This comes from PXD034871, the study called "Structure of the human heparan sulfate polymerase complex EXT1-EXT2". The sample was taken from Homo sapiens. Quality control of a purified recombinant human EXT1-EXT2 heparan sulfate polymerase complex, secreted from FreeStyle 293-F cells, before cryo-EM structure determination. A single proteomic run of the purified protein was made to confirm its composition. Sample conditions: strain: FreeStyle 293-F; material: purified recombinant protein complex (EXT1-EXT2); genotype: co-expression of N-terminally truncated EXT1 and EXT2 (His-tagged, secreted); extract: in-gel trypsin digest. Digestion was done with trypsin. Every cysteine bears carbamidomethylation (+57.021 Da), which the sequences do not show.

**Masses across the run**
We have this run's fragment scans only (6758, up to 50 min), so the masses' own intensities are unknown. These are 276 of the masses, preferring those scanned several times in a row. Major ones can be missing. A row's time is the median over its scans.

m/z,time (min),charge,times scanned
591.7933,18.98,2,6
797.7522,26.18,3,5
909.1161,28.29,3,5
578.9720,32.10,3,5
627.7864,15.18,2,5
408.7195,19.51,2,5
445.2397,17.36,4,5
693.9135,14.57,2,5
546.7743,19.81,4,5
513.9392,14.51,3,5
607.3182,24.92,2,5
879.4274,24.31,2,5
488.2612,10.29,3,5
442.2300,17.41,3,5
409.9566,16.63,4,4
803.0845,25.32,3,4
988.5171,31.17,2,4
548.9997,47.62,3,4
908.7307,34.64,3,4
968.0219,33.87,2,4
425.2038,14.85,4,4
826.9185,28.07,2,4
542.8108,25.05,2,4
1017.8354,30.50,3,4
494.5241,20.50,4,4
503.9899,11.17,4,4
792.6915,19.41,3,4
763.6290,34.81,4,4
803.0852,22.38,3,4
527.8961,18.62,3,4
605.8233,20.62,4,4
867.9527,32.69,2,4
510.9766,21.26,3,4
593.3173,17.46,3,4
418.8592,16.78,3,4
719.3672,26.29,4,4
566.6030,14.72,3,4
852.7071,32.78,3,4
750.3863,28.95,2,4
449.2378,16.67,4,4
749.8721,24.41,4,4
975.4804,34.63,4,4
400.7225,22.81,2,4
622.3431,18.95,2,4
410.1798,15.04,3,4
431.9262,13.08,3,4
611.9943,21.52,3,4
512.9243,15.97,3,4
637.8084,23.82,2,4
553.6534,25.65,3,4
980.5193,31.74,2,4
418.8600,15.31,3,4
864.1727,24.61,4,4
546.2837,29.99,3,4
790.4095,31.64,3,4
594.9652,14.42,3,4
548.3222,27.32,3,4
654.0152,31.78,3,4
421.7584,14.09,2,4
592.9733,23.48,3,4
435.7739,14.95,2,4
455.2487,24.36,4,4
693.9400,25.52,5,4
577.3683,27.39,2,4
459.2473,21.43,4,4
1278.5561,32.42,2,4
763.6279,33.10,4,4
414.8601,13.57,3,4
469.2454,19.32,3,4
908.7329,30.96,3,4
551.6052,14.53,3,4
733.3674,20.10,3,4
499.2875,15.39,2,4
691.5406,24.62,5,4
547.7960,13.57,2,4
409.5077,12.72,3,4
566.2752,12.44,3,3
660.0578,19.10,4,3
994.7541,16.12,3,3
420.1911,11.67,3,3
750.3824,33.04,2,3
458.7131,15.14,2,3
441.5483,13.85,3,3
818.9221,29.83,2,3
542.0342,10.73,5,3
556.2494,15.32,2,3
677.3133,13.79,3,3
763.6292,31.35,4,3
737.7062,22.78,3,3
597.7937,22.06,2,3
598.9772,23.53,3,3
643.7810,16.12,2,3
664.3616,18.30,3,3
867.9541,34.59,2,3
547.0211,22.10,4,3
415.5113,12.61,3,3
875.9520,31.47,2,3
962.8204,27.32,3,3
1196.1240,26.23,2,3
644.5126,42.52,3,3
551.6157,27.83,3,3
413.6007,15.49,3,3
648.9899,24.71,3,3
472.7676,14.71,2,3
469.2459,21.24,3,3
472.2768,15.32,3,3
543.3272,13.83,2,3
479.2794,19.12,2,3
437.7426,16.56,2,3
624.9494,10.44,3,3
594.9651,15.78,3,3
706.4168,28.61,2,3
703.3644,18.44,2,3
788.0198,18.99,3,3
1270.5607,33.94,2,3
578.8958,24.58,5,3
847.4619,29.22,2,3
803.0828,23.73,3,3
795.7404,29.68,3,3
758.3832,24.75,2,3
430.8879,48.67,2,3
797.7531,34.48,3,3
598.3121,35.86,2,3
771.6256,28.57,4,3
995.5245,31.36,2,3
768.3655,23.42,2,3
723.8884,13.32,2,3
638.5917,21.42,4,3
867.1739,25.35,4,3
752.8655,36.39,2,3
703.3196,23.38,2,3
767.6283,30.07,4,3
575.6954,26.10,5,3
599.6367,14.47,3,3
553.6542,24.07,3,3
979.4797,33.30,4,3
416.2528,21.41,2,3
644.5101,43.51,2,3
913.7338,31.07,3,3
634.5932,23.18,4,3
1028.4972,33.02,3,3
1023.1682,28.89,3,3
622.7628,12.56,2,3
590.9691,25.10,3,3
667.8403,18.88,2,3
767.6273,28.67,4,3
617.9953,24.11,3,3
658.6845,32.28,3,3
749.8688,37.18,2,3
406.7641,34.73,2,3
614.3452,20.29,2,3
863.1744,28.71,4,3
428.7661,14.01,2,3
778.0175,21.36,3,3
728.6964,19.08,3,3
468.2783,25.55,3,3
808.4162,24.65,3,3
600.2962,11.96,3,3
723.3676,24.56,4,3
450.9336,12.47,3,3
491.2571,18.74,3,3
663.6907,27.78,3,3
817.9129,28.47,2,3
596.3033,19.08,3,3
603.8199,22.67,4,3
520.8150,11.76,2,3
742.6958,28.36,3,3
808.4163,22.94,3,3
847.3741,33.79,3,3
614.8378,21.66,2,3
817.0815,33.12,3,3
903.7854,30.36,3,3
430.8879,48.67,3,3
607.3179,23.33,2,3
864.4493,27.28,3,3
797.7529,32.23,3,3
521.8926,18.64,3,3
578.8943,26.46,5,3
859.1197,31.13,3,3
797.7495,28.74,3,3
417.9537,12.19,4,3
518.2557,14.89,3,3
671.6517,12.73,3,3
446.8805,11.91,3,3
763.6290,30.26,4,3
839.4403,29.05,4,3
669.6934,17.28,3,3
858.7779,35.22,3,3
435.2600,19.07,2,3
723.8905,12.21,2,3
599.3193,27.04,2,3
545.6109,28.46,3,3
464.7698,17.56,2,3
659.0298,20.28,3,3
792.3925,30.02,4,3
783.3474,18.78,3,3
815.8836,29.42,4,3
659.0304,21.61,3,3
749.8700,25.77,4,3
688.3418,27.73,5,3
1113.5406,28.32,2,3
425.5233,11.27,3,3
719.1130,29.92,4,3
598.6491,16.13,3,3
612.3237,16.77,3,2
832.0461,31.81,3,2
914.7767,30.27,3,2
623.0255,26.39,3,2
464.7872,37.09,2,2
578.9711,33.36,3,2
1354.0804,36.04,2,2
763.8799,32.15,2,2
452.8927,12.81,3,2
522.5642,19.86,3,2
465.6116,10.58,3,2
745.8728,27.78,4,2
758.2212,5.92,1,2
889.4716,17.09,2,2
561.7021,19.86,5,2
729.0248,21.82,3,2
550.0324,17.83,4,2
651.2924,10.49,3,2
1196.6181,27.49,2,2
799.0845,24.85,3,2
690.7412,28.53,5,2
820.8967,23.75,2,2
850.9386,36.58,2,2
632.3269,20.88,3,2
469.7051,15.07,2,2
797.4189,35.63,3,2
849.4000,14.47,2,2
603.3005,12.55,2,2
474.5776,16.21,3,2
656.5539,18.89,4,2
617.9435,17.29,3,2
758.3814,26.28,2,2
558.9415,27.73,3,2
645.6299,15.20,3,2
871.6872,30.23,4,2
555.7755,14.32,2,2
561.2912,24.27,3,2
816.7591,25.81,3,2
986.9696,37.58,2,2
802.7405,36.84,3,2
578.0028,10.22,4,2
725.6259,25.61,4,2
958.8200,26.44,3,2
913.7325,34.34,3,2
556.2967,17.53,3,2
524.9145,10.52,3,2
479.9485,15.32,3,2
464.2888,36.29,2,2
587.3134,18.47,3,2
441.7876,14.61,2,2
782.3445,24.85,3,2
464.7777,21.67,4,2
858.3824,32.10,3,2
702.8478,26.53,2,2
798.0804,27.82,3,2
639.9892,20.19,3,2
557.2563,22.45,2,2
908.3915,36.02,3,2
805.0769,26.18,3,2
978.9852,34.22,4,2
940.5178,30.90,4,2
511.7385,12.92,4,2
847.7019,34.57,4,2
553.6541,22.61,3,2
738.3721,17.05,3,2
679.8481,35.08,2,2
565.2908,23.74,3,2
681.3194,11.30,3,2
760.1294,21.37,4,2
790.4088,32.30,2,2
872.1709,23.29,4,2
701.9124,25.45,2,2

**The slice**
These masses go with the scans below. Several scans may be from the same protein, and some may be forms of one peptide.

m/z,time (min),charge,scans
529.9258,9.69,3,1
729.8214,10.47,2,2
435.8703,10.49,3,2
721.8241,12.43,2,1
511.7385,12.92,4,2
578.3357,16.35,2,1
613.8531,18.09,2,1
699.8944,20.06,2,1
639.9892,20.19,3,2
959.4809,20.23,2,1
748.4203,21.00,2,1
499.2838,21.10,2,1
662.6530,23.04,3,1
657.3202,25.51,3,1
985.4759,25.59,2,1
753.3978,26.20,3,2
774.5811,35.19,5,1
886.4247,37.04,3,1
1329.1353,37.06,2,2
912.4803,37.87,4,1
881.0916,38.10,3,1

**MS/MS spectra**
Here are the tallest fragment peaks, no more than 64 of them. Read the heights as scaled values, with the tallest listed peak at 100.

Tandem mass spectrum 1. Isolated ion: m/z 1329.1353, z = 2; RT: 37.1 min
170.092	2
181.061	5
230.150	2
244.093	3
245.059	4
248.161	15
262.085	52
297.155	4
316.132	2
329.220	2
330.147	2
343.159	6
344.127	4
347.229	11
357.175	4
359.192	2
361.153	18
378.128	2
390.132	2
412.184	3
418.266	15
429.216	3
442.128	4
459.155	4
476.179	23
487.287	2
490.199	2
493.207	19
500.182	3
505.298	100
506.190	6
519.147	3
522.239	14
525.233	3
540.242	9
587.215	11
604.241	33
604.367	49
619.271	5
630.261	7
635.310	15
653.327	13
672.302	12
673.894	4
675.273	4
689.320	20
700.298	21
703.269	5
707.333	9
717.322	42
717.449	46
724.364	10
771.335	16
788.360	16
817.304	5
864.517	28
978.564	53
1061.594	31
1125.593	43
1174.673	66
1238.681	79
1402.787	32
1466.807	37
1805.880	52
Peak identities: 230.150 = y2-H2O; 244.093 = internal DQ; 245.059 = b2-NH3; 248.161 = y2; 262.085 = b2; 297.155 = b3-CH4SO; 329.220 = y3-H2O; 343.159 = internal VDQ; 344.127 = b3-NH3; 347.229 = y3; 357.175 = internal DQL; 359.192 = internal SAVT; 361.153 = b3; 412.184 = b4-CH4SO; 418.266 = y4; 459.155 = b4-NH3; 476.179 = b4; 487.287 = y5-H2O; 490.199 = internal M(ox)VDQ; 505.298 = y5; 519.147 = internal NCED; 522.239 = internal LM(ox)NF; 540.242 = b5-CH4SO; 587.215 = b5-NH3; 604.241 = b5; 604.367 = y6; 653.327 = b6-CH4SO; 700.298 = b6-NH3; 717.322 = b6; 717.449 = y7; 724.364 = b7-CH4SO; 771.335 = b7-NH3; 788.360 = b7; 864.517 = y8; 978.564 = y9; 1061.594 = y10-CH4SO; 1125.593 = y10; 1238.681 = y11; 1402.787 = y13-CH4SO
Peptide call: NM(ox)VDQLANCEDILM(ox)NFLVSAVTK
Conf.: high
From: Exostosin-1 (EXT1, Q16394)

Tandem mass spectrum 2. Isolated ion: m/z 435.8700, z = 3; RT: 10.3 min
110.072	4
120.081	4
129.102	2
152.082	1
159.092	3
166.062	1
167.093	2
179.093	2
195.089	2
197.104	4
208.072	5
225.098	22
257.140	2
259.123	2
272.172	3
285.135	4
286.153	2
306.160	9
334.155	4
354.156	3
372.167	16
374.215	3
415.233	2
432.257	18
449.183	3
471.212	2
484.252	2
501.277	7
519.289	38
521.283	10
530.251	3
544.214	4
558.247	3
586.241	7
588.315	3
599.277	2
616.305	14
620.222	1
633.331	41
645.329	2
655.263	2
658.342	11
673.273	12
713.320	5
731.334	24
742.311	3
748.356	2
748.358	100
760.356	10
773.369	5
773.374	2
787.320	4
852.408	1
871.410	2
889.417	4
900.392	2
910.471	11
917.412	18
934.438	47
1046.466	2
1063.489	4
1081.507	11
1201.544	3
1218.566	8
Peak identities: 110.072 = immonium H; 120.081 = immonium F; 159.092 = immonium W; 197.104 = a2; 225.098 = b2; 257.140 = internal HF-CO; 285.135 = internal HF; 286.153 = y2-H2O; 306.160 = internal FW-CO; 334.155 = internal FW; 354.156 = b3-H2O; 372.167 = b3; 415.233 = y3-NH3; 432.257 = y3; 449.183 = internal FWD; 471.212 = internal HFW; 501.277 = y4-H2O; 519.289 = y4; 530.251 = a4; 558.247 = b4; 586.241 = internal HFWD; 616.305 = y5-NH3; 633.331 = y5; 655.263 = b5-H2O; 673.273 = b5; 731.334 = y6-NH3; 748.358 = y6; 787.320 = b6; 917.412 = y7-NH3; 934.438 = y7; 1063.489 = y8-H2O; 1081.507 = y8; 1201.544 = y9-NH3; 1218.566 = y9
Peptide call: SHFWDNSKER
Conf.: high
From: Exostosin-1 (EXT1, Q16394)

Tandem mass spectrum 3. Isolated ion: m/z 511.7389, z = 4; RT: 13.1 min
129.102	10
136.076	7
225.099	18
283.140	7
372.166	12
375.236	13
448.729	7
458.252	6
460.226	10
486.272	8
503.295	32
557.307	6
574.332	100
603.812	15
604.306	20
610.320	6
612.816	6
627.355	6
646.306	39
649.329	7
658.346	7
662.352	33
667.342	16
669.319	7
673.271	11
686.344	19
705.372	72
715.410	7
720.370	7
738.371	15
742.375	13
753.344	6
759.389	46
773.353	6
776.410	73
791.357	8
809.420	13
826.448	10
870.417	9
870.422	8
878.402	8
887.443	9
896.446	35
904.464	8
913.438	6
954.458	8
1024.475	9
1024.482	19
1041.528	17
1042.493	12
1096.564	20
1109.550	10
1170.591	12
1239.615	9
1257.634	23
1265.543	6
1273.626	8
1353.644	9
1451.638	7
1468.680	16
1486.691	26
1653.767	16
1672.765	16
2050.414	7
Compared with scan 2, the neutral mass is about 738.34 Da heavier. The peaks in common include scan 2's b2, b3 and b5. Moved by the same mass: scan 2's y3 to 1170.591 (y9 here), y4 to 1257.634 (y10 here), y6 to 1486.691 (y12 here), y7 to 1672.765 (y13 here).
Peak identities: 129.102 = y1-H2O; 136.076 = immonium Y; 225.099 = b2; 372.166 = b3; 673.271 = b5; 686.344 = y11^2; 913.438 = y7; 1024.482 = y8-H2O; 1042.493 = y8; 1170.591 = y9; 1239.615 = y10-H2O; 1257.634 = y10; 1353.644 = y11-H2O; 1468.680 = y12-H2O; 1486.691 = y12; 1672.765 = y13
Peptide call: SHFWDNSKERW(ox)GYTSK
Conf.: medium
From: Exostosin-1 (EXT1, Q16394), if the peptide is right

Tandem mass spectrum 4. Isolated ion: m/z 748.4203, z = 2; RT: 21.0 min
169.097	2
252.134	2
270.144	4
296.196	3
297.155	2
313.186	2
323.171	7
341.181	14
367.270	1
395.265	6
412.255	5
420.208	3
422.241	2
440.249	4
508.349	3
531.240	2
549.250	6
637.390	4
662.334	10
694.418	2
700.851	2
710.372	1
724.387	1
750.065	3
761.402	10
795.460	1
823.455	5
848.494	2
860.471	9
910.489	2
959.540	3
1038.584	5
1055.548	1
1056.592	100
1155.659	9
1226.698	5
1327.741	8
Peak identities: 169.097 = b2; 252.134 = b3-H2O; 270.144 = b3; 296.196 = internal VPV; 313.186 = a4; 323.171 = b4-H2O; 341.181 = b4; 395.265 = internal VPVV; 412.255 = a5; 420.208 = y4; 422.241 = b5-H2O; 440.249 = b5; 508.349 = internal PVVVI; 531.240 = y5-H2O; 549.250 = y5; 637.390 = internal PVVVIE; 662.334 = y6; 761.402 = y7; 860.471 = y8; 959.540 = y9; 1038.584 = y10-H2O; 1056.592 = y10; 1155.659 = y11; 1226.698 = y12; 1327.741 = y13
Peptide call: PATAVPVVVIEGESK
Conf.: high
From: Exostosin-1 (EXT1, Q16394)

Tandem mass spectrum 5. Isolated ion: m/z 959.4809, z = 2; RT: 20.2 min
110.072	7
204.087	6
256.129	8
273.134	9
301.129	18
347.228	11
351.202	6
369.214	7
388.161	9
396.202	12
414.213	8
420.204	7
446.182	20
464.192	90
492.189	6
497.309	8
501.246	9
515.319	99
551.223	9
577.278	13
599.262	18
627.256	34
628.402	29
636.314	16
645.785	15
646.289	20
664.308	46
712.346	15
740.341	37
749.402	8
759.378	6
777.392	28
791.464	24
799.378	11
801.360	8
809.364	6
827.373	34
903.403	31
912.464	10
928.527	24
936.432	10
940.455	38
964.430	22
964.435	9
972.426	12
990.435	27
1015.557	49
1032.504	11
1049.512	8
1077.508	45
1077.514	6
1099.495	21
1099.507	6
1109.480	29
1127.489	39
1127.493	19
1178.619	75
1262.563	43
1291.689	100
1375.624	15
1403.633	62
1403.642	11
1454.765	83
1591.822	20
Peak identities: 110.072 = immonium H; 256.129 = internal PAS; 273.134 = internal YH-CO; 301.129 = internal YH; 347.228 = y3; 369.214 = internal LPAS; 388.161 = internal YSH; 414.213 = internal HYL; 446.182 = b3-H2O; 464.192 = b3; 497.309 = y5-H2O; 501.246 = internal LYSH; 515.319 = y5; 551.223 = internal YSHY; 577.278 = internal YHYL; 599.262 = a4; 627.256 = b4; 628.402 = y6; 645.785 = b9^2; 646.289 = b9^2+i; 712.346 = a5; 740.341 = b5; 791.464 = y7; 903.403 = b6; 928.527 = y8; 972.426 = b7-H2O; 990.435 = b7; 1015.557 = y9; 1099.495 = a8; 1109.480 = b8-H2O; 1127.493 = b8; 1178.619 = y10; 1403.642 = b10; 1454.765 = y12; 1591.822 = y13
Peptide call: YYHYLYSHYLPASLK
Conf.: high
From: Exostosin-1 (EXT1, Q16394)

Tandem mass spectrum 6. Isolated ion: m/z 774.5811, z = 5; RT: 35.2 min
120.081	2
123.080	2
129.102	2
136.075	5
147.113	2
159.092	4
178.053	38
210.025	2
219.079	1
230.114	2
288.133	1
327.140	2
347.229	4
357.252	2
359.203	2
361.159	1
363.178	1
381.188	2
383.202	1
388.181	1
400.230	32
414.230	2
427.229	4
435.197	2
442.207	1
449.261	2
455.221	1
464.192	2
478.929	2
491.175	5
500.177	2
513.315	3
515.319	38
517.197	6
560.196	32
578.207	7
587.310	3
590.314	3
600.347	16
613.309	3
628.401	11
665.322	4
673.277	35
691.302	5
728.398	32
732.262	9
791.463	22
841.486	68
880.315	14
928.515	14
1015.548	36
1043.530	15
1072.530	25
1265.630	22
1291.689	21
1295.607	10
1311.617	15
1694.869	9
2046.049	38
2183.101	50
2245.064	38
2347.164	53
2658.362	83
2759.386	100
Against scan 5, the neutral mass is about 1950.92 Da heavier. The peaks in common include that scan's y3, y5, y6, y7, y8 and y9.
Peak identities: 129.102 = y1-H2O; 136.075 = immonium Y; 147.113 = y1; 159.092 = immonium W; 219.079 = internal SM; 230.114 = internal TGA; 288.133 = b2; 347.229 = y3; 464.192 = internal YYH; 500.177 = b4-NH3; 515.319 = y5; 517.197 = b4; 628.401 = y6; 791.463 = y7; 880.315 = b7-H2O; 928.515 = y8; 1015.548 = y9; 1265.630 = y20^2; 1291.689 = y11; 2046.049 = y16; 2183.101 = y17; 2658.362 = y22; 2759.386 = y23
Peptide call: WTNDYSMVLTGAAIYHKYYHYLYSHYLPASLK
Conf.: fairly high
From: Exostosin-1 (EXT1, Q16394)

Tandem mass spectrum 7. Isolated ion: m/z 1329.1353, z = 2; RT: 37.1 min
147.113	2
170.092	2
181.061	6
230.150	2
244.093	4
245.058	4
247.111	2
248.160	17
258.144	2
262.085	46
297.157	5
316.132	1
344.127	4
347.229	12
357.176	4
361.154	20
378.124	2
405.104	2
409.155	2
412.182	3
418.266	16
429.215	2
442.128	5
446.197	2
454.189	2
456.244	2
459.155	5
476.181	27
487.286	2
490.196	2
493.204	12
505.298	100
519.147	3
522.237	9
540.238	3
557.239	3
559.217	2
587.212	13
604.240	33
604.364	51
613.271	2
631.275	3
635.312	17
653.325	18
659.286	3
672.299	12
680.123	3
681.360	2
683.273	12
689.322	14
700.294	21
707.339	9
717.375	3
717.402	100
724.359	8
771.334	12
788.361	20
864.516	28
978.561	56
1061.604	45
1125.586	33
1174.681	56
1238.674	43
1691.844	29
Same precursor as scan 1 and at about the same time. The peaks in common include that scan's y2, y3, y4, y5, y6, y8, y9 and y11.
Peak identities: 147.113 = y1; 230.150 = y2-H2O; 244.093 = internal DQ; 245.058 = b2-NH3; 247.111 = internal M(ox)V; 248.160 = y2; 258.144 = internal VSA; 262.085 = b2; 297.157 = b3-CH4SO; 344.127 = b3-NH3; 347.229 = y3; 357.176 = internal DQL; 361.154 = b3; 409.155 = internal M(ox)NF; 412.182 = b4-CH4SO; 418.266 = y4; 456.244 = internal VDQL; 459.155 = b4-NH3; 476.181 = b4; 487.286 = y5-H2O; 490.196 = internal M(ox)VDQ; 505.298 = y5; 519.147 = internal NCED; 522.237 = internal LM(ox)NF; 540.238 = b5-CH4SO; 587.212 = b5-NH3; 604.240 = b5; 604.364 = y6; 653.325 = b6-CH4SO; 700.294 = b6-NH3; 724.359 = b7-CH4SO; 771.334 = b7-NH3; 788.361 = b7; 864.516 = y8; 978.561 = y9; 1061.604 = y10-CH4SO; 1174.681 = y11-CH4SO; 1238.674 = y11
Peptide call: NM(ox)VDQLANCEDILM(ox)NFLVSAVTK
Conf.: high
From: Exostosin-1 (EXT1, Q16394)

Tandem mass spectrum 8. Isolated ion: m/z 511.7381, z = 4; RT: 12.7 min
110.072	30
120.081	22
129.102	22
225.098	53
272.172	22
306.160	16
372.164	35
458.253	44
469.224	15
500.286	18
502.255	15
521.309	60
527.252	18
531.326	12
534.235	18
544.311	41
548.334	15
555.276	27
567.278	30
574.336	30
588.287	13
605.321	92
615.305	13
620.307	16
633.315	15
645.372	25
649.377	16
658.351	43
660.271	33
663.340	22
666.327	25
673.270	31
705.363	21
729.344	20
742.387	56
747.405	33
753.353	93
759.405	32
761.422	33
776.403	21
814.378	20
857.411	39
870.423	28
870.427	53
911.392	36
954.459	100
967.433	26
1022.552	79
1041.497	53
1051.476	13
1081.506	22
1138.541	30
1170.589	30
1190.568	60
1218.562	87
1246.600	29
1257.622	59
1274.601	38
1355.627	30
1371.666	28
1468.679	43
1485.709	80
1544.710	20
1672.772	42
Peak identities: 110.072 = immonium H; 120.081 = immonium F; 129.102 = y1-H2O; 225.098 = b2; 372.164 = b3; 555.276 = y5; 620.307 = y10-H2O^2; 673.270 = b5; 1170.589 = y9; 1257.622 = y10; 1371.666 = y11; 1468.679 = y12-H2O; 1672.772 = y13
Peptide call: SHFWDNSKERW(ox)GYTSK
Conf.: very low
From: Exostosin-1 (EXT1, Q16394), if the peptide is right

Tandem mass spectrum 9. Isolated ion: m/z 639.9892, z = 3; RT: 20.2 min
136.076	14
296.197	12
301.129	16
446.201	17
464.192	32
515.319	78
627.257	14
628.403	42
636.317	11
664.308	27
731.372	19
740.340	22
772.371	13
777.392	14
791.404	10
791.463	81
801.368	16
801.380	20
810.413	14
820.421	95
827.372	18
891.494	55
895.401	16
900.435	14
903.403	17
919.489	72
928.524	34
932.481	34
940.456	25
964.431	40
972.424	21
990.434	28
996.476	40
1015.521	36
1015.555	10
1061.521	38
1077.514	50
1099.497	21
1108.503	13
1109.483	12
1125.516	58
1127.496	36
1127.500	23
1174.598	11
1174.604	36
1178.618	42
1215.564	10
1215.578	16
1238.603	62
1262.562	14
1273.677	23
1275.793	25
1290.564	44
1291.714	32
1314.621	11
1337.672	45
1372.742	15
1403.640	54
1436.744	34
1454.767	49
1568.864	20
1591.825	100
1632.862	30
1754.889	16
The same neutral mass as scan 5, at another charge and at about the same time. Shared peaks include scan 5's y5, y6, y7, y8, y9, y10, y12 and y13.
Peak identities: 136.076 = immonium Y; 301.129 = internal YH; 464.192 = b3; 515.319 = y5; 627.257 = b4; 628.403 = y6; 740.340 = b5; 791.463 = y7; 903.403 = b6; 928.524 = y8; 972.424 = b7-H2O; 990.434 = b7; 1015.555 = y9; 1099.497 = a8; 1109.483 = b8-H2O; 1127.496 = b8; 1178.618 = y10; 1262.562 = a9; 1290.564 = b9; 1291.714 = y11; 1403.640 = b10; 1436.744 = y12-H2O; 1454.767 = y12; 1591.825 = y13; 1754.889 = y14
Peptide call: YYHYLYSHYLPASLK
Conf.: high
From: Exostosin-1 (EXT1, Q16394)
Probably mixed in: HRWPATAVPVVVIEGESKVM(ox)SSR/4 at m/z 638.59, with 810.413 = y7; 820.421 = b7; 919.489 = b8; 996.476 = y9; 1125.516 = y10; 1238.603 = y11; 1337.672 = y12; 1632.862 = y15

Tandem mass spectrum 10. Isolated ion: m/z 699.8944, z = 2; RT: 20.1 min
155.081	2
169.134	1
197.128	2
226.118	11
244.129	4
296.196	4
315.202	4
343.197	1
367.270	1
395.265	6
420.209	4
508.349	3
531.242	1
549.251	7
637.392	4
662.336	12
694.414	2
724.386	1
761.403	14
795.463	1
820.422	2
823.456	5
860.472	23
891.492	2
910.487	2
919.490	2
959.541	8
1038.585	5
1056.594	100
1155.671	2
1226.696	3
Relative to scan 4, this peptide measures about 97.05 Da lighter. The peaks in common include scan 4's y5, y6, y7, y8, y9, y10, y11 and y12. Shifted by that mass: scan 4's b4 to 244.129 (b3 here), b5 to 343.197 (b4 here).
Peak identities: 155.081 = b2-H2O; 169.134 = internal VP-CO; 197.128 = internal VP; 226.118 = b3-H2O; 244.129 = b3; 296.196 = internal VPV; 315.202 = a4; 343.197 = b4; 395.265 = internal VPVV; 420.209 = y4; 508.349 = internal PVVVI; 531.242 = y5-H2O; 549.251 = y5; 637.392 = internal PVVVIE; 662.336 = y6; 761.403 = y7; 860.472 = y8; 959.541 = y9; 1038.585 = y10-H2O; 1056.594 = y10; 1155.671 = y11; 1226.696 = y12
Peptide call: ATAVPVVVIEGESK
Conf.: high
From: Exostosin-1 (EXT1, Q16394)

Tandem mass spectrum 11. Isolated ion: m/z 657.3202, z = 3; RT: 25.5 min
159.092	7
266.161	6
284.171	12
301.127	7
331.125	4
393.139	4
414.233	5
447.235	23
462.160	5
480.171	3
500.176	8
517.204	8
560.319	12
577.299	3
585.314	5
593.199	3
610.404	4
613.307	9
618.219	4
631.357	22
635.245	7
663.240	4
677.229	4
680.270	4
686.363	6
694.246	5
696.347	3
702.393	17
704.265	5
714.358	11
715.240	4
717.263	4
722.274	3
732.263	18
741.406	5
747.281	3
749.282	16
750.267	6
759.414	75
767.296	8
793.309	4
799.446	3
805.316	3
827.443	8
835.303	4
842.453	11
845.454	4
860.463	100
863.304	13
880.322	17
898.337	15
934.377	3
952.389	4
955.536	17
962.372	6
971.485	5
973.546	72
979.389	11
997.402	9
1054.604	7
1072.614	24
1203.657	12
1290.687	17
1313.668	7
Against scan 6, the neutral mass is about 1898.93 Da lighter. The peaks in common include that scan's b4. Moved by the same mass: that scan's y17 to 284.171 (y2 here), y22 to 759.414 (y7 here), y23 to 860.463 (y8 here).
Peak identities: 159.092 = immonium W; 266.161 = y2-H2O; 284.171 = y2; 301.127 = internal YH; 331.125 = internal TND; 393.139 = internal NDY; 447.235 = y3; 480.171 = internal NDYS; 500.176 = b4-NH3; 517.204 = b4; 560.319 = y4; 631.357 = y5; 663.240 = b5-NH3; 680.270 = b5; 702.393 = y6; 749.282 = b6-H2O; 750.267 = b6-NH3; 759.414 = y7; 767.296 = b6; 842.453 = y8-H2O; 860.463 = y8; 880.322 = b7-H2O; 898.337 = b7; 955.536 = y9-H2O; 973.546 = y9; 979.389 = b8-H2O; 997.402 = b8; 1054.604 = y10-H2O; 1072.614 = y10; 1203.657 = y11; 1290.687 = y12
Peptide call: WTNDYSMVLTGAAIYHK
Conf.: high
From: Exostosin-1 (EXT1, Q16394)

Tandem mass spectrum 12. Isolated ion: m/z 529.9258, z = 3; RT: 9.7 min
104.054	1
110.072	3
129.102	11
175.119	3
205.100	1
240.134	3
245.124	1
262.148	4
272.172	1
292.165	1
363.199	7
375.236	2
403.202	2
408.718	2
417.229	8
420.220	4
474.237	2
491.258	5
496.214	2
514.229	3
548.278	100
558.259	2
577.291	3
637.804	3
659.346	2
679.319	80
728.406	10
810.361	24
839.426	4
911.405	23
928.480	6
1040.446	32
Peak identities: 104.054 = immonium M; 175.119 = y1; 240.134 = b2-NH3; 245.124 = y2-NH3; 262.148 = y2; 292.165 = internal YK; 363.199 = y3; 403.202 = b3-NH3; 420.220 = b3; 474.237 = y4-NH3; 491.258 = y4; 548.278 = y5; 659.346 = b5-H2O; 679.319 = y6; 810.361 = y7; 911.405 = y8; 1040.446 = y9
Peptide call: KQYKETMMGQTSR
Conf.: high
From: Exostosin-1 (EXT1, Q16394)

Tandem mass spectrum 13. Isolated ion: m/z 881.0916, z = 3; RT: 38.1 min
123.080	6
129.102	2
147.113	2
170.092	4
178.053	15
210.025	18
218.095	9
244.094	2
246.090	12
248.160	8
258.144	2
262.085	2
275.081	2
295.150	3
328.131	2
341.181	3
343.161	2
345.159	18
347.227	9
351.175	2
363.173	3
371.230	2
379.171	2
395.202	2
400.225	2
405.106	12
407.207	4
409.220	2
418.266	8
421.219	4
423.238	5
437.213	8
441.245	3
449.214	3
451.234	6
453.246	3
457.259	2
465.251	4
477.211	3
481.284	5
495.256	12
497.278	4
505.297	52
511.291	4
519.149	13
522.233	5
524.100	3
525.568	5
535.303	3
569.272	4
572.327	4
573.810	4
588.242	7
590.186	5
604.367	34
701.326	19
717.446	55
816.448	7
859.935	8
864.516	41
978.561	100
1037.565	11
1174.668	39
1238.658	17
Compared with scan 1, the neutral mass is about 16.00 Da lighter. Recurring here: that scan's y2, y3, y4, y5, y6, y7, y8 and y9. Shifted by that mass: scan 1's b3 to 345.159, b5 to 588.242, b6 to 701.326.
Peak identities: 129.102 = y1-H2O; 147.113 = y1; 218.095 = a2; 244.094 = internal DQ; 246.090 = b2; 248.160 = y2; 258.144 = internal VSA; 262.085 = internal M(ox)N; 275.081 = internal NC; 328.131 = b3-NH3; 343.161 = internal VDQ; 345.159 = b3; 347.227 = y3; 371.230 = internal LVSA; 405.106 = internal CED; 418.266 = y4; 505.297 = y5; 519.149 = internal NCED; 522.233 = internal LM(ox)NF; 588.242 = b5; 604.367 = y6; 701.326 = b6; 717.446 = y7; 864.516 = y8; 978.561 = y9
Peptide call: NMVDQLANCEDILM(ox)NFLVSAVTK
Conf.: high
From: Exostosin-1 (EXT1, Q16394)

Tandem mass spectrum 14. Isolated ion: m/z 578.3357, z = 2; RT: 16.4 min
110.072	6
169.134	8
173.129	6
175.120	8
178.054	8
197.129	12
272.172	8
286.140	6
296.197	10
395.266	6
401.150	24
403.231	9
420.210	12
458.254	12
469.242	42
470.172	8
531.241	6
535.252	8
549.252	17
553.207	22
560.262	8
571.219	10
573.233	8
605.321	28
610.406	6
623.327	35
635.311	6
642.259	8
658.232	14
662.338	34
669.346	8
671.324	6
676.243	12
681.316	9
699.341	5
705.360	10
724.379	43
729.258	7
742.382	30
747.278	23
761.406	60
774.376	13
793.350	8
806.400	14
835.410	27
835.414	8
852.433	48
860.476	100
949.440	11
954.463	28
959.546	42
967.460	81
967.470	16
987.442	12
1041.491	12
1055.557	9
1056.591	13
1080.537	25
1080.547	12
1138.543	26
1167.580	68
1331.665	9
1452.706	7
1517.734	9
Compared with scan 10, the neutral mass is about 243.12 Da lighter. The peaks in common include scan 10's y4, y5, y6, y7, y8, y9 and y10.
Peak identities: 169.134 = a2; 197.129 = b2; 296.197 = b3; 395.266 = b4; 420.210 = y4; 531.241 = y5-H2O; 549.252 = y5; 662.338 = y6; 761.406 = y7; 860.476 = y8; 959.546 = y9; 1056.591 = y10
Peptide call: VPVVVIEGESK
Conf.: high
From: Exostosin-1 (EXT1, Q16394)

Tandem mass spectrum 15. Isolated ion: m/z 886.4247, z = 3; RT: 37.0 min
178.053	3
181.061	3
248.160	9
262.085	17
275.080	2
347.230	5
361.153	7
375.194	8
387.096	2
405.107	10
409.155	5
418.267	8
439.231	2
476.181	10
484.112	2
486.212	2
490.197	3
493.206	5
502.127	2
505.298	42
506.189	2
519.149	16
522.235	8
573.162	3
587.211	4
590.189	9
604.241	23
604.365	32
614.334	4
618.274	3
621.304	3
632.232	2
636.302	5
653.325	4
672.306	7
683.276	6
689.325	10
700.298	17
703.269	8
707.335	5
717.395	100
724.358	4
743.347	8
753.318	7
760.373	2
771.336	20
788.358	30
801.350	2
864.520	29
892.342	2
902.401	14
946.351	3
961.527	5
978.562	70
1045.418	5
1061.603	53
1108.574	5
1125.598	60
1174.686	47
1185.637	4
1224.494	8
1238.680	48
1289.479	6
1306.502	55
The same neutral mass as scan 1, in a different charge state and at about the same time. The peaks in common include that scan's y3, y4, y5, y6, y8, y9, y10 and y11.
Peak identities: 248.160 = y2; 262.085 = b2; 275.080 = internal NC; 347.230 = y3; 361.153 = b3; 387.096 = internal CED-H2O; 405.107 = internal CED; 409.155 = internal M(ox)NF; 418.267 = y4; 476.181 = b4; 490.197 = internal M(ox)VDQ; 505.298 = y5; 519.149 = internal NCED; 522.235 = internal LM(ox)NF; 587.211 = b5-NH3; 604.241 = b5; 604.365 = y6; 653.325 = b6-CH4SO; 700.298 = b6-NH3; 724.358 = b7-CH4SO; 771.336 = b7-NH3; 788.358 = b7; 864.520 = y8; 902.401 = b8; 961.527 = y9-NH3; 978.562 = y9; 1061.603 = y10-CH4SO; 1108.574 = y10-NH3; 1125.598 = y10; 1174.686 = y11-CH4SO; 1238.680 = y11; 1289.479 = b11-NH3; 1306.502 = b11
Peptide call: NM(ox)VDQLANCEDILM(ox)NFLVSAVTK
Conf.: high
From: Exostosin-1 (EXT1, Q16394)

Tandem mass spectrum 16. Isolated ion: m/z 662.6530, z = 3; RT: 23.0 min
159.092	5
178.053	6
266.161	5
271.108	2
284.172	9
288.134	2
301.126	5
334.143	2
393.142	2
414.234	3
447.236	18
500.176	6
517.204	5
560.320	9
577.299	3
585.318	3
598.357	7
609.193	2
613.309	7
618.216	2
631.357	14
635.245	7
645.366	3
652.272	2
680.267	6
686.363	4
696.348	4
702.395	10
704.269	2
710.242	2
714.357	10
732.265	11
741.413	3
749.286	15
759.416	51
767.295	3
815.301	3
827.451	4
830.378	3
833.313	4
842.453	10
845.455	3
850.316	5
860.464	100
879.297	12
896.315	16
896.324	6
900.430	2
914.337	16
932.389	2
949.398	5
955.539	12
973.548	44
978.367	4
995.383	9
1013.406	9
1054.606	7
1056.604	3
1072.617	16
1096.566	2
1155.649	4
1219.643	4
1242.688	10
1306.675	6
Against scan 11, this peptide measures about 16.00 Da heavier. Recurring here: that scan's y3, y4, y5, y6, y7, y8, y9 and y10. Moved by the same mass: scan 11's b7 to 914.337, b8 to 1013.406, y11 to 1219.643, y12 to 1306.675.
Peak identities: 159.092 = immonium W; 266.161 = y2-H2O; 284.172 = y2; 288.134 = b2; 334.143 = internal SM(ox)V; 393.142 = internal NDY; 447.236 = y3; 500.176 = b4-NH3; 517.204 = b4; 560.320 = y4; 631.357 = y5; 652.272 = a5; 680.267 = b5; 702.395 = y6; 749.286 = b6-H2O; 759.416 = y7; 767.295 = b6; 842.453 = y8-H2O; 860.464 = y8; 896.324 = b7-H2O; 900.430 = y16^2; 914.337 = b7; 955.539 = y9-H2O; 973.548 = y9; 1013.406 = b8; 1054.606 = y10-H2O; 1072.617 = y10; 1155.649 = y11-CH4SO; 1219.643 = y11; 1242.688 = y12-CH4SO; 1306.675 = y12
Peptide call: WTNDYSM(ox)VLTGAAIYHK
Conf.: high
From: Exostosin-1 (EXT1, Q16394)

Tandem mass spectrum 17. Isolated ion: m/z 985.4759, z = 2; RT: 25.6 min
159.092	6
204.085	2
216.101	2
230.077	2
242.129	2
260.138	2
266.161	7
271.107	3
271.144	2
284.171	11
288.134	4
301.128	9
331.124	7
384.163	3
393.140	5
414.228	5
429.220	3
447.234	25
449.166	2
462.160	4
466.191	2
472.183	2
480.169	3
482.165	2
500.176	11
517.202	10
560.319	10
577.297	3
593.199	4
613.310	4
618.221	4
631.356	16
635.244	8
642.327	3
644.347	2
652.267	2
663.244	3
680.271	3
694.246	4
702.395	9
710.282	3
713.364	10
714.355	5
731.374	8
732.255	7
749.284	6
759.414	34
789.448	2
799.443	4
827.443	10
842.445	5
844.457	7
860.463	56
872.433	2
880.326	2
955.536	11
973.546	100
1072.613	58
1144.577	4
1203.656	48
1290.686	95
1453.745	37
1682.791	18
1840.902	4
The same neutral mass as scan 11, at another charge and at about the same time. Recurring here: scan 11's y5, y6, y7, y8, y9, y10, y11 and y12.
Peak identities: 159.092 = immonium W; 230.077 = internal ND; 260.138 = a2; 266.161 = y2-H2O; 284.171 = y2; 288.134 = b2; 301.128 = internal YH; 331.124 = internal TND; 384.163 = b3-H2O; 393.140 = internal NDY; 447.234 = y3; 480.169 = internal NDYS; 500.176 = b4-NH3; 517.202 = b4; 560.319 = y4; 631.356 = y5; 652.267 = a5; 663.244 = b5-NH3; 680.271 = b5; 702.395 = y6; 749.284 = b6-H2O; 759.414 = y7; 842.445 = y8-H2O; 860.463 = y8; 880.326 = b7-H2O; 955.536 = y9-H2O; 973.546 = y9; 1072.613 = y10; 1203.656 = y11; 1290.686 = y12; 1453.745 = y13
Peptide call: WTNDYSMVLTGAAIYHK
Conf.: high
From: Exostosin-1 (EXT1, Q16394)

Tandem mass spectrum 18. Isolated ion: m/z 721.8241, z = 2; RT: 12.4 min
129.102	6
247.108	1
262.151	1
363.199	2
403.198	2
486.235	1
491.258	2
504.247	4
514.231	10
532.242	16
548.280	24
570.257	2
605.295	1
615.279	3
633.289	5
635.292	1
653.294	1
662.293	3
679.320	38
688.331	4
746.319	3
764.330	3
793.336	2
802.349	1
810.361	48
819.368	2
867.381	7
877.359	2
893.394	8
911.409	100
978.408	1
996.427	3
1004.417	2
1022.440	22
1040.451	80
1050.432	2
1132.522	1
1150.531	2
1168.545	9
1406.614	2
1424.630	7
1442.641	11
Relative to scan 12, the neutral mass is about 145.12 Da lighter. Shared peaks include scan 12's y2, y3, y4, y5, y6, y7, y8 and y9.
Peak identities: 247.108 = a2; 262.151 = y2; 363.199 = y3; 403.198 = b3; 491.258 = y4; 504.247 = a4; 514.231 = b4-H2O; 532.242 = b4; 548.280 = y5; 605.295 = a5; 615.279 = b5-H2O; 633.289 = b5; 662.293 = y6-NH3; 679.320 = y6; 746.319 = b6-H2O; 764.330 = b6; 793.336 = y7-NH3; 810.361 = y7; 877.359 = b7-H2O; 893.394 = y8-H2O; 911.409 = y8; 1022.440 = y9-H2O; 1040.451 = y9; 1150.531 = y10-H2O; 1168.545 = y10; 1442.641 = parent
Peptide call: (pyro)-QYKETMMGQTSR
Conf.: high
From: Exostosin-1 (EXT1, Q16394)

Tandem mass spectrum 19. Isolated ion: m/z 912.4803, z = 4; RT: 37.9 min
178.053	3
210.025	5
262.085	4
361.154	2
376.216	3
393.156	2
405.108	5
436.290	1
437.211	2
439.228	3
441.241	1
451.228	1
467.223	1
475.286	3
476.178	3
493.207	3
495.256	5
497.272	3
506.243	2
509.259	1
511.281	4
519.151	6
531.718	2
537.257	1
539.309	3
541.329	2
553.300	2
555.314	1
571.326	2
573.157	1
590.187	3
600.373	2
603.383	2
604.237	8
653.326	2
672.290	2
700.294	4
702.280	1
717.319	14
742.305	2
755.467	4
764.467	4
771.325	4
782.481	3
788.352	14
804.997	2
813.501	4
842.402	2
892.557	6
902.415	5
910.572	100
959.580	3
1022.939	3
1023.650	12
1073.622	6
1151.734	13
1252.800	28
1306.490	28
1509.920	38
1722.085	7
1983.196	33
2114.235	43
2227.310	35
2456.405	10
Peak identities: 262.085 = b2; 361.154 = b3; 376.216 = y3; 393.156 = internal MNF; 405.108 = internal CED; 436.290 = internal KLPP; 475.286 = y4; 476.178 = b4; 506.243 = internal LMNF; 519.151 = internal NCED; 603.383 = y5; 604.237 = b5; 653.326 = b6-CH4SO; 700.294 = b6-NH3; 717.319 = b6; 755.467 = y14^2; 771.325 = b7-NH3; 788.352 = b7; 804.997 = y15^2; 892.557 = y8-H2O; 910.572 = y8; 1023.650 = y9; 1151.734 = y10; 1252.800 = y11; 1306.490 = b11; 1509.920 = y14; 1722.085 = y16; 1983.196 = y18; 2114.235 = y19; 2227.310 = y20
Peptide call: NM(ox)VDQLANCEDILMNFLVSAVTKLPPIKVTQK with an M+1 precursor
Conf.: fairly high
From: Exostosin-1 (EXT1, Q16394)

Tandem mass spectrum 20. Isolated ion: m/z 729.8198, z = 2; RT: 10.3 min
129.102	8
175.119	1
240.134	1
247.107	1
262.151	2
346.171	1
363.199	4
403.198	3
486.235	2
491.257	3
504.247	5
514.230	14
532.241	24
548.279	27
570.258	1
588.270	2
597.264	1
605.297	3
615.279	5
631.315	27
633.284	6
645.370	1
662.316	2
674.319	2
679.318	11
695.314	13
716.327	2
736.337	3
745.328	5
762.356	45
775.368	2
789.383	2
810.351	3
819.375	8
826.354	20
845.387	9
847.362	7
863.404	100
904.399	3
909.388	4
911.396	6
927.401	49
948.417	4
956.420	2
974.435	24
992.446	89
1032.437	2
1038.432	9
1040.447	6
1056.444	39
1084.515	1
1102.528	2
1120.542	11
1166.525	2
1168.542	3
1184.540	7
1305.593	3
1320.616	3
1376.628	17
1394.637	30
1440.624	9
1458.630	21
Relative to scan 18, this peptide measures about 15.99 Da heavier. The peaks in common include that scan's b3, b4, b5, y2, y3, y4 and y5. Shifted by that mass: that scan's y6 to 695.314, y7 to 826.354, y8 to 927.401, y9 to 1056.444, y10 to 1184.540.
Peak identities: 175.119 = y1; 247.107 = a2; 262.151 = y2; 346.171 = y3-NH3; 363.199 = y3; 403.198 = b3; 491.257 = y4; 504.247 = a4; 514.230 = b4-H2O; 532.241 = b4; 548.279 = y5; 605.297 = a5; 615.279 = b5-H2O; 631.315 = y6-CH4SO; 633.284 = b5; 695.314 = y6; 762.356 = y7-CH4SO; 826.354 = y7; 847.362 = b7-CH4SO; 863.404 = y8-CH4SO; 909.388 = y8-H2O; 927.401 = y8; 992.446 = y9-CH4SO; 1038.432 = y9-H2O; 1056.444 = y9; 1120.542 = y10-CH4SO; 1166.525 = y10-H2O; 1184.540 = y10; 1458.630 = parent
Peptide call: (pyro)-QYKETMM(ox)GQTSR
Conf.: fairly high
Other contenders: (pyro)-QYKETM(ox)MGQTSR (very low)
These differ only in where the modification sits.
From: Exostosin-1 (EXT1, Q16394)

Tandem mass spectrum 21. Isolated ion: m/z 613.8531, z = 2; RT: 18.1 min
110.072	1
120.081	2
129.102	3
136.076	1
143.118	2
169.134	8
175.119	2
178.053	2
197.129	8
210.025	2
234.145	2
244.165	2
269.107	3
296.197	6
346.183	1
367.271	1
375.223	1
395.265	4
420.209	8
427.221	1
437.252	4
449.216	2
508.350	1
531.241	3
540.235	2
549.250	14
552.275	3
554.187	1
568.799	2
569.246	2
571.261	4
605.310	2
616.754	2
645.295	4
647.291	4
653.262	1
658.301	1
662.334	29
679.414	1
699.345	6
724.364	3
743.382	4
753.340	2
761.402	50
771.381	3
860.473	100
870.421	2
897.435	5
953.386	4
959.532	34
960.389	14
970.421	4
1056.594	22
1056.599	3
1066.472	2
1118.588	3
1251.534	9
Compared with scan 14, the neutral mass is about 71.03 Da heavier. Shared peaks include that scan's y4, y5, y6, y7, y8, y9 and y10.
Peak identities: 129.102 = y1-H2O; 143.118 = a2; 169.134 = internal VP-CO; 197.129 = internal VP; 234.145 = y2; 296.197 = internal VPV; 395.265 = internal VPVV; 420.209 = y4; 508.350 = internal PVVVI; 531.241 = y5-H2O; 549.250 = y5; 662.334 = y6; 761.402 = y7; 860.473 = y8; 959.532 = y9; 1056.594 = y10
Peptide call: AVPVVVIEGESK
Conf.: high
From: Exostosin-1 (EXT1, Q16394)

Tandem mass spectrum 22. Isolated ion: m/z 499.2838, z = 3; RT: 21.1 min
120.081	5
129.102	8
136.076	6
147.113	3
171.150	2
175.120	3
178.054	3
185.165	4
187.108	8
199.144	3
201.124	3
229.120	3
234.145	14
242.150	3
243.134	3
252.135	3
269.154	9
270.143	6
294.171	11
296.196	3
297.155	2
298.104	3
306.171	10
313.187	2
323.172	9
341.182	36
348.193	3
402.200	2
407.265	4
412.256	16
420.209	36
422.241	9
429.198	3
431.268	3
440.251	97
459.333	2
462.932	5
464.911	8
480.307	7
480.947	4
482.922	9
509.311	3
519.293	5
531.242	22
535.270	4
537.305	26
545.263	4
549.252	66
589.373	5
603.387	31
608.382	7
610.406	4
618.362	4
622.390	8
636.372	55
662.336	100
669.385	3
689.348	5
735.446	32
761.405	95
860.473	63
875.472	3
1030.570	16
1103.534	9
The same neutral mass as scan 4, at another charge and at about the same time. The peaks in common include that scan's b3, b4, b5, y4, y5, y6, y7 and y8.
Peak identities: 129.102 = y1-H2O; 147.113 = y1; 171.150 = internal VV-CO; 199.144 = internal VV; 234.145 = y2; 242.150 = a3; 243.134 = internal IE; 252.135 = b3-H2O; 270.143 = b3; 296.196 = internal VPV; 313.187 = a4; 323.172 = b4-H2O; 341.182 = b4; 402.200 = y4-H2O; 412.256 = a5; 420.209 = y4; 422.241 = b5-H2O; 429.198 = internal IEGE; 440.251 = b5; 509.311 = a6; 519.293 = b6-H2O; 531.242 = y5-H2O; 537.305 = b6; 549.252 = y5; 608.382 = a7; 618.362 = b7-H2O; 636.372 = b7; 662.336 = y6; 735.446 = b8; 761.405 = y7; 860.473 = y8
Peptide call: PATAVPVVVIEGESK
Conf.: high
From: Exostosin-1 (EXT1, Q16394)

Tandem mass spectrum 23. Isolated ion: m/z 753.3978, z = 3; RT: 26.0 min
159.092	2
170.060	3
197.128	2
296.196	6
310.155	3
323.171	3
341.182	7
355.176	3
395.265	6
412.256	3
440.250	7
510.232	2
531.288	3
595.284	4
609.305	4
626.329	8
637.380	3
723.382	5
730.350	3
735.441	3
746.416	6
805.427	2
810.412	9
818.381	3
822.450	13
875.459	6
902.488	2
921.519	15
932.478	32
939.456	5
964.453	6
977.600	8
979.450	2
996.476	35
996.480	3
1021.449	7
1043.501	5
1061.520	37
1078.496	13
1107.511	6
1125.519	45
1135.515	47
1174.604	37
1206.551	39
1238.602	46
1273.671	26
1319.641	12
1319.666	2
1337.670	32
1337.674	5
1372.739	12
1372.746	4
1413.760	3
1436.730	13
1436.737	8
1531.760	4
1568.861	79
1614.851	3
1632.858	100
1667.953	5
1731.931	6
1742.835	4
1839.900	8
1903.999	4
Peak identities: 159.092 = immonium W; 296.196 = internal VPV; 341.182 = internal PATA; 355.176 = b3; 395.265 = internal VPVV; 440.250 = internal PATAV; 531.288 = y5-CH4SO; 595.284 = y5; 626.329 = b6; 723.382 = b7; 746.416 = y7-CH4SO; 810.412 = y7; 822.450 = b8; 875.459 = y8-CH4SO; 921.519 = b9; 932.478 = y9-CH4SO; 939.456 = y8; 979.450 = y9-NH3; 996.476 = y9; 1061.520 = y10-CH4SO; 1107.511 = y10-H2O; 1125.519 = y10; 1174.604 = y11-CH4SO; 1238.602 = y11; 1273.671 = y12-CH4SO; 1319.666 = y12-H2O; 1337.674 = y12; 1372.739 = y13-CH4SO; 1436.737 = y13; 1568.861 = y15-CH4SO; 1614.851 = y15-H2O; 1632.858 = y15; 1731.931 = y16; 1903.999 = y18
Peptide call: WPATAVPVVVIEGESKVM(ox)SSR
Conf.: high
From: Exostosin-1 (EXT1, Q16394)

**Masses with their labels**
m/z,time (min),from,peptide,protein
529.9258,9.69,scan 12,KQYKETMMGQTSR,EXT1
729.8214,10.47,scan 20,(pyro)-QYKETMM(ox)GQTSR (site uncertain),EXT1
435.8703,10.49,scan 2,SHFWDNSKER,EXT1
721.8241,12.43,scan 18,(pyro)-QYKETMMGQTSR,EXT1
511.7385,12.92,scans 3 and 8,SHFWDNSKERW(ox)GYTSK (uncertain),"EXT1, if the peptide is right"
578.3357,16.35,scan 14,VPVVVIEGESK,EXT1
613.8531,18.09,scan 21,AVPVVVIEGESK,EXT1
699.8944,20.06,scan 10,ATAVPVVVIEGESK,EXT1
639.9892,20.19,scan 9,YYHYLYSHYLPASLK,EXT1
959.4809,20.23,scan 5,YYHYLYSHYLPASLK,EXT1
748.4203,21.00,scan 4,PATAVPVVVIEGESK,EXT1
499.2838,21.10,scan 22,PATAVPVVVIEGESK,EXT1
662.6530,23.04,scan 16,WTNDYSM(ox)VLTGAAIYHK,EXT1
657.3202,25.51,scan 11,WTNDYSMVLTGAAIYHK,EXT1
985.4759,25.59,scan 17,WTNDYSMVLTGAAIYHK,EXT1
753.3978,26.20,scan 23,WPATAVPVVVIEGESKVM(ox)SSR,EXT1
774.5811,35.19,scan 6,WTNDYSMVLTGAAIYHKYYHYLYSHYLPASLK,EXT1
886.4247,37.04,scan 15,NM(ox)VDQLANCEDILM(ox)NFLVSAVTK,EXT1
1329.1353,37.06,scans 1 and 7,NM(ox)VDQLANCEDILM(ox)NFLVSAVTK,EXT1
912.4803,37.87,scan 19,NM(ox)VDQLANCEDILMNFLVSAVTKLPPIKVTQK with an M+1 precursor,EXT1
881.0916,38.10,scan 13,NMVDQLANCEDILM(ox)NFLVSAVTK,EXT1

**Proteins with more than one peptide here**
- Scans 1, 2, 4, 5, 6, 7, 9, 10, 11, 12, 13, 14, 15, 16, 17, 18, 19, 20, 21, 22 and 23: 13 peptides of Exostosin-1 (EXT1, Q16394). These scans cover residues 529-549, 596-605 and 612-688 of its 746 residues. Scans 3 and 8 may belong here too.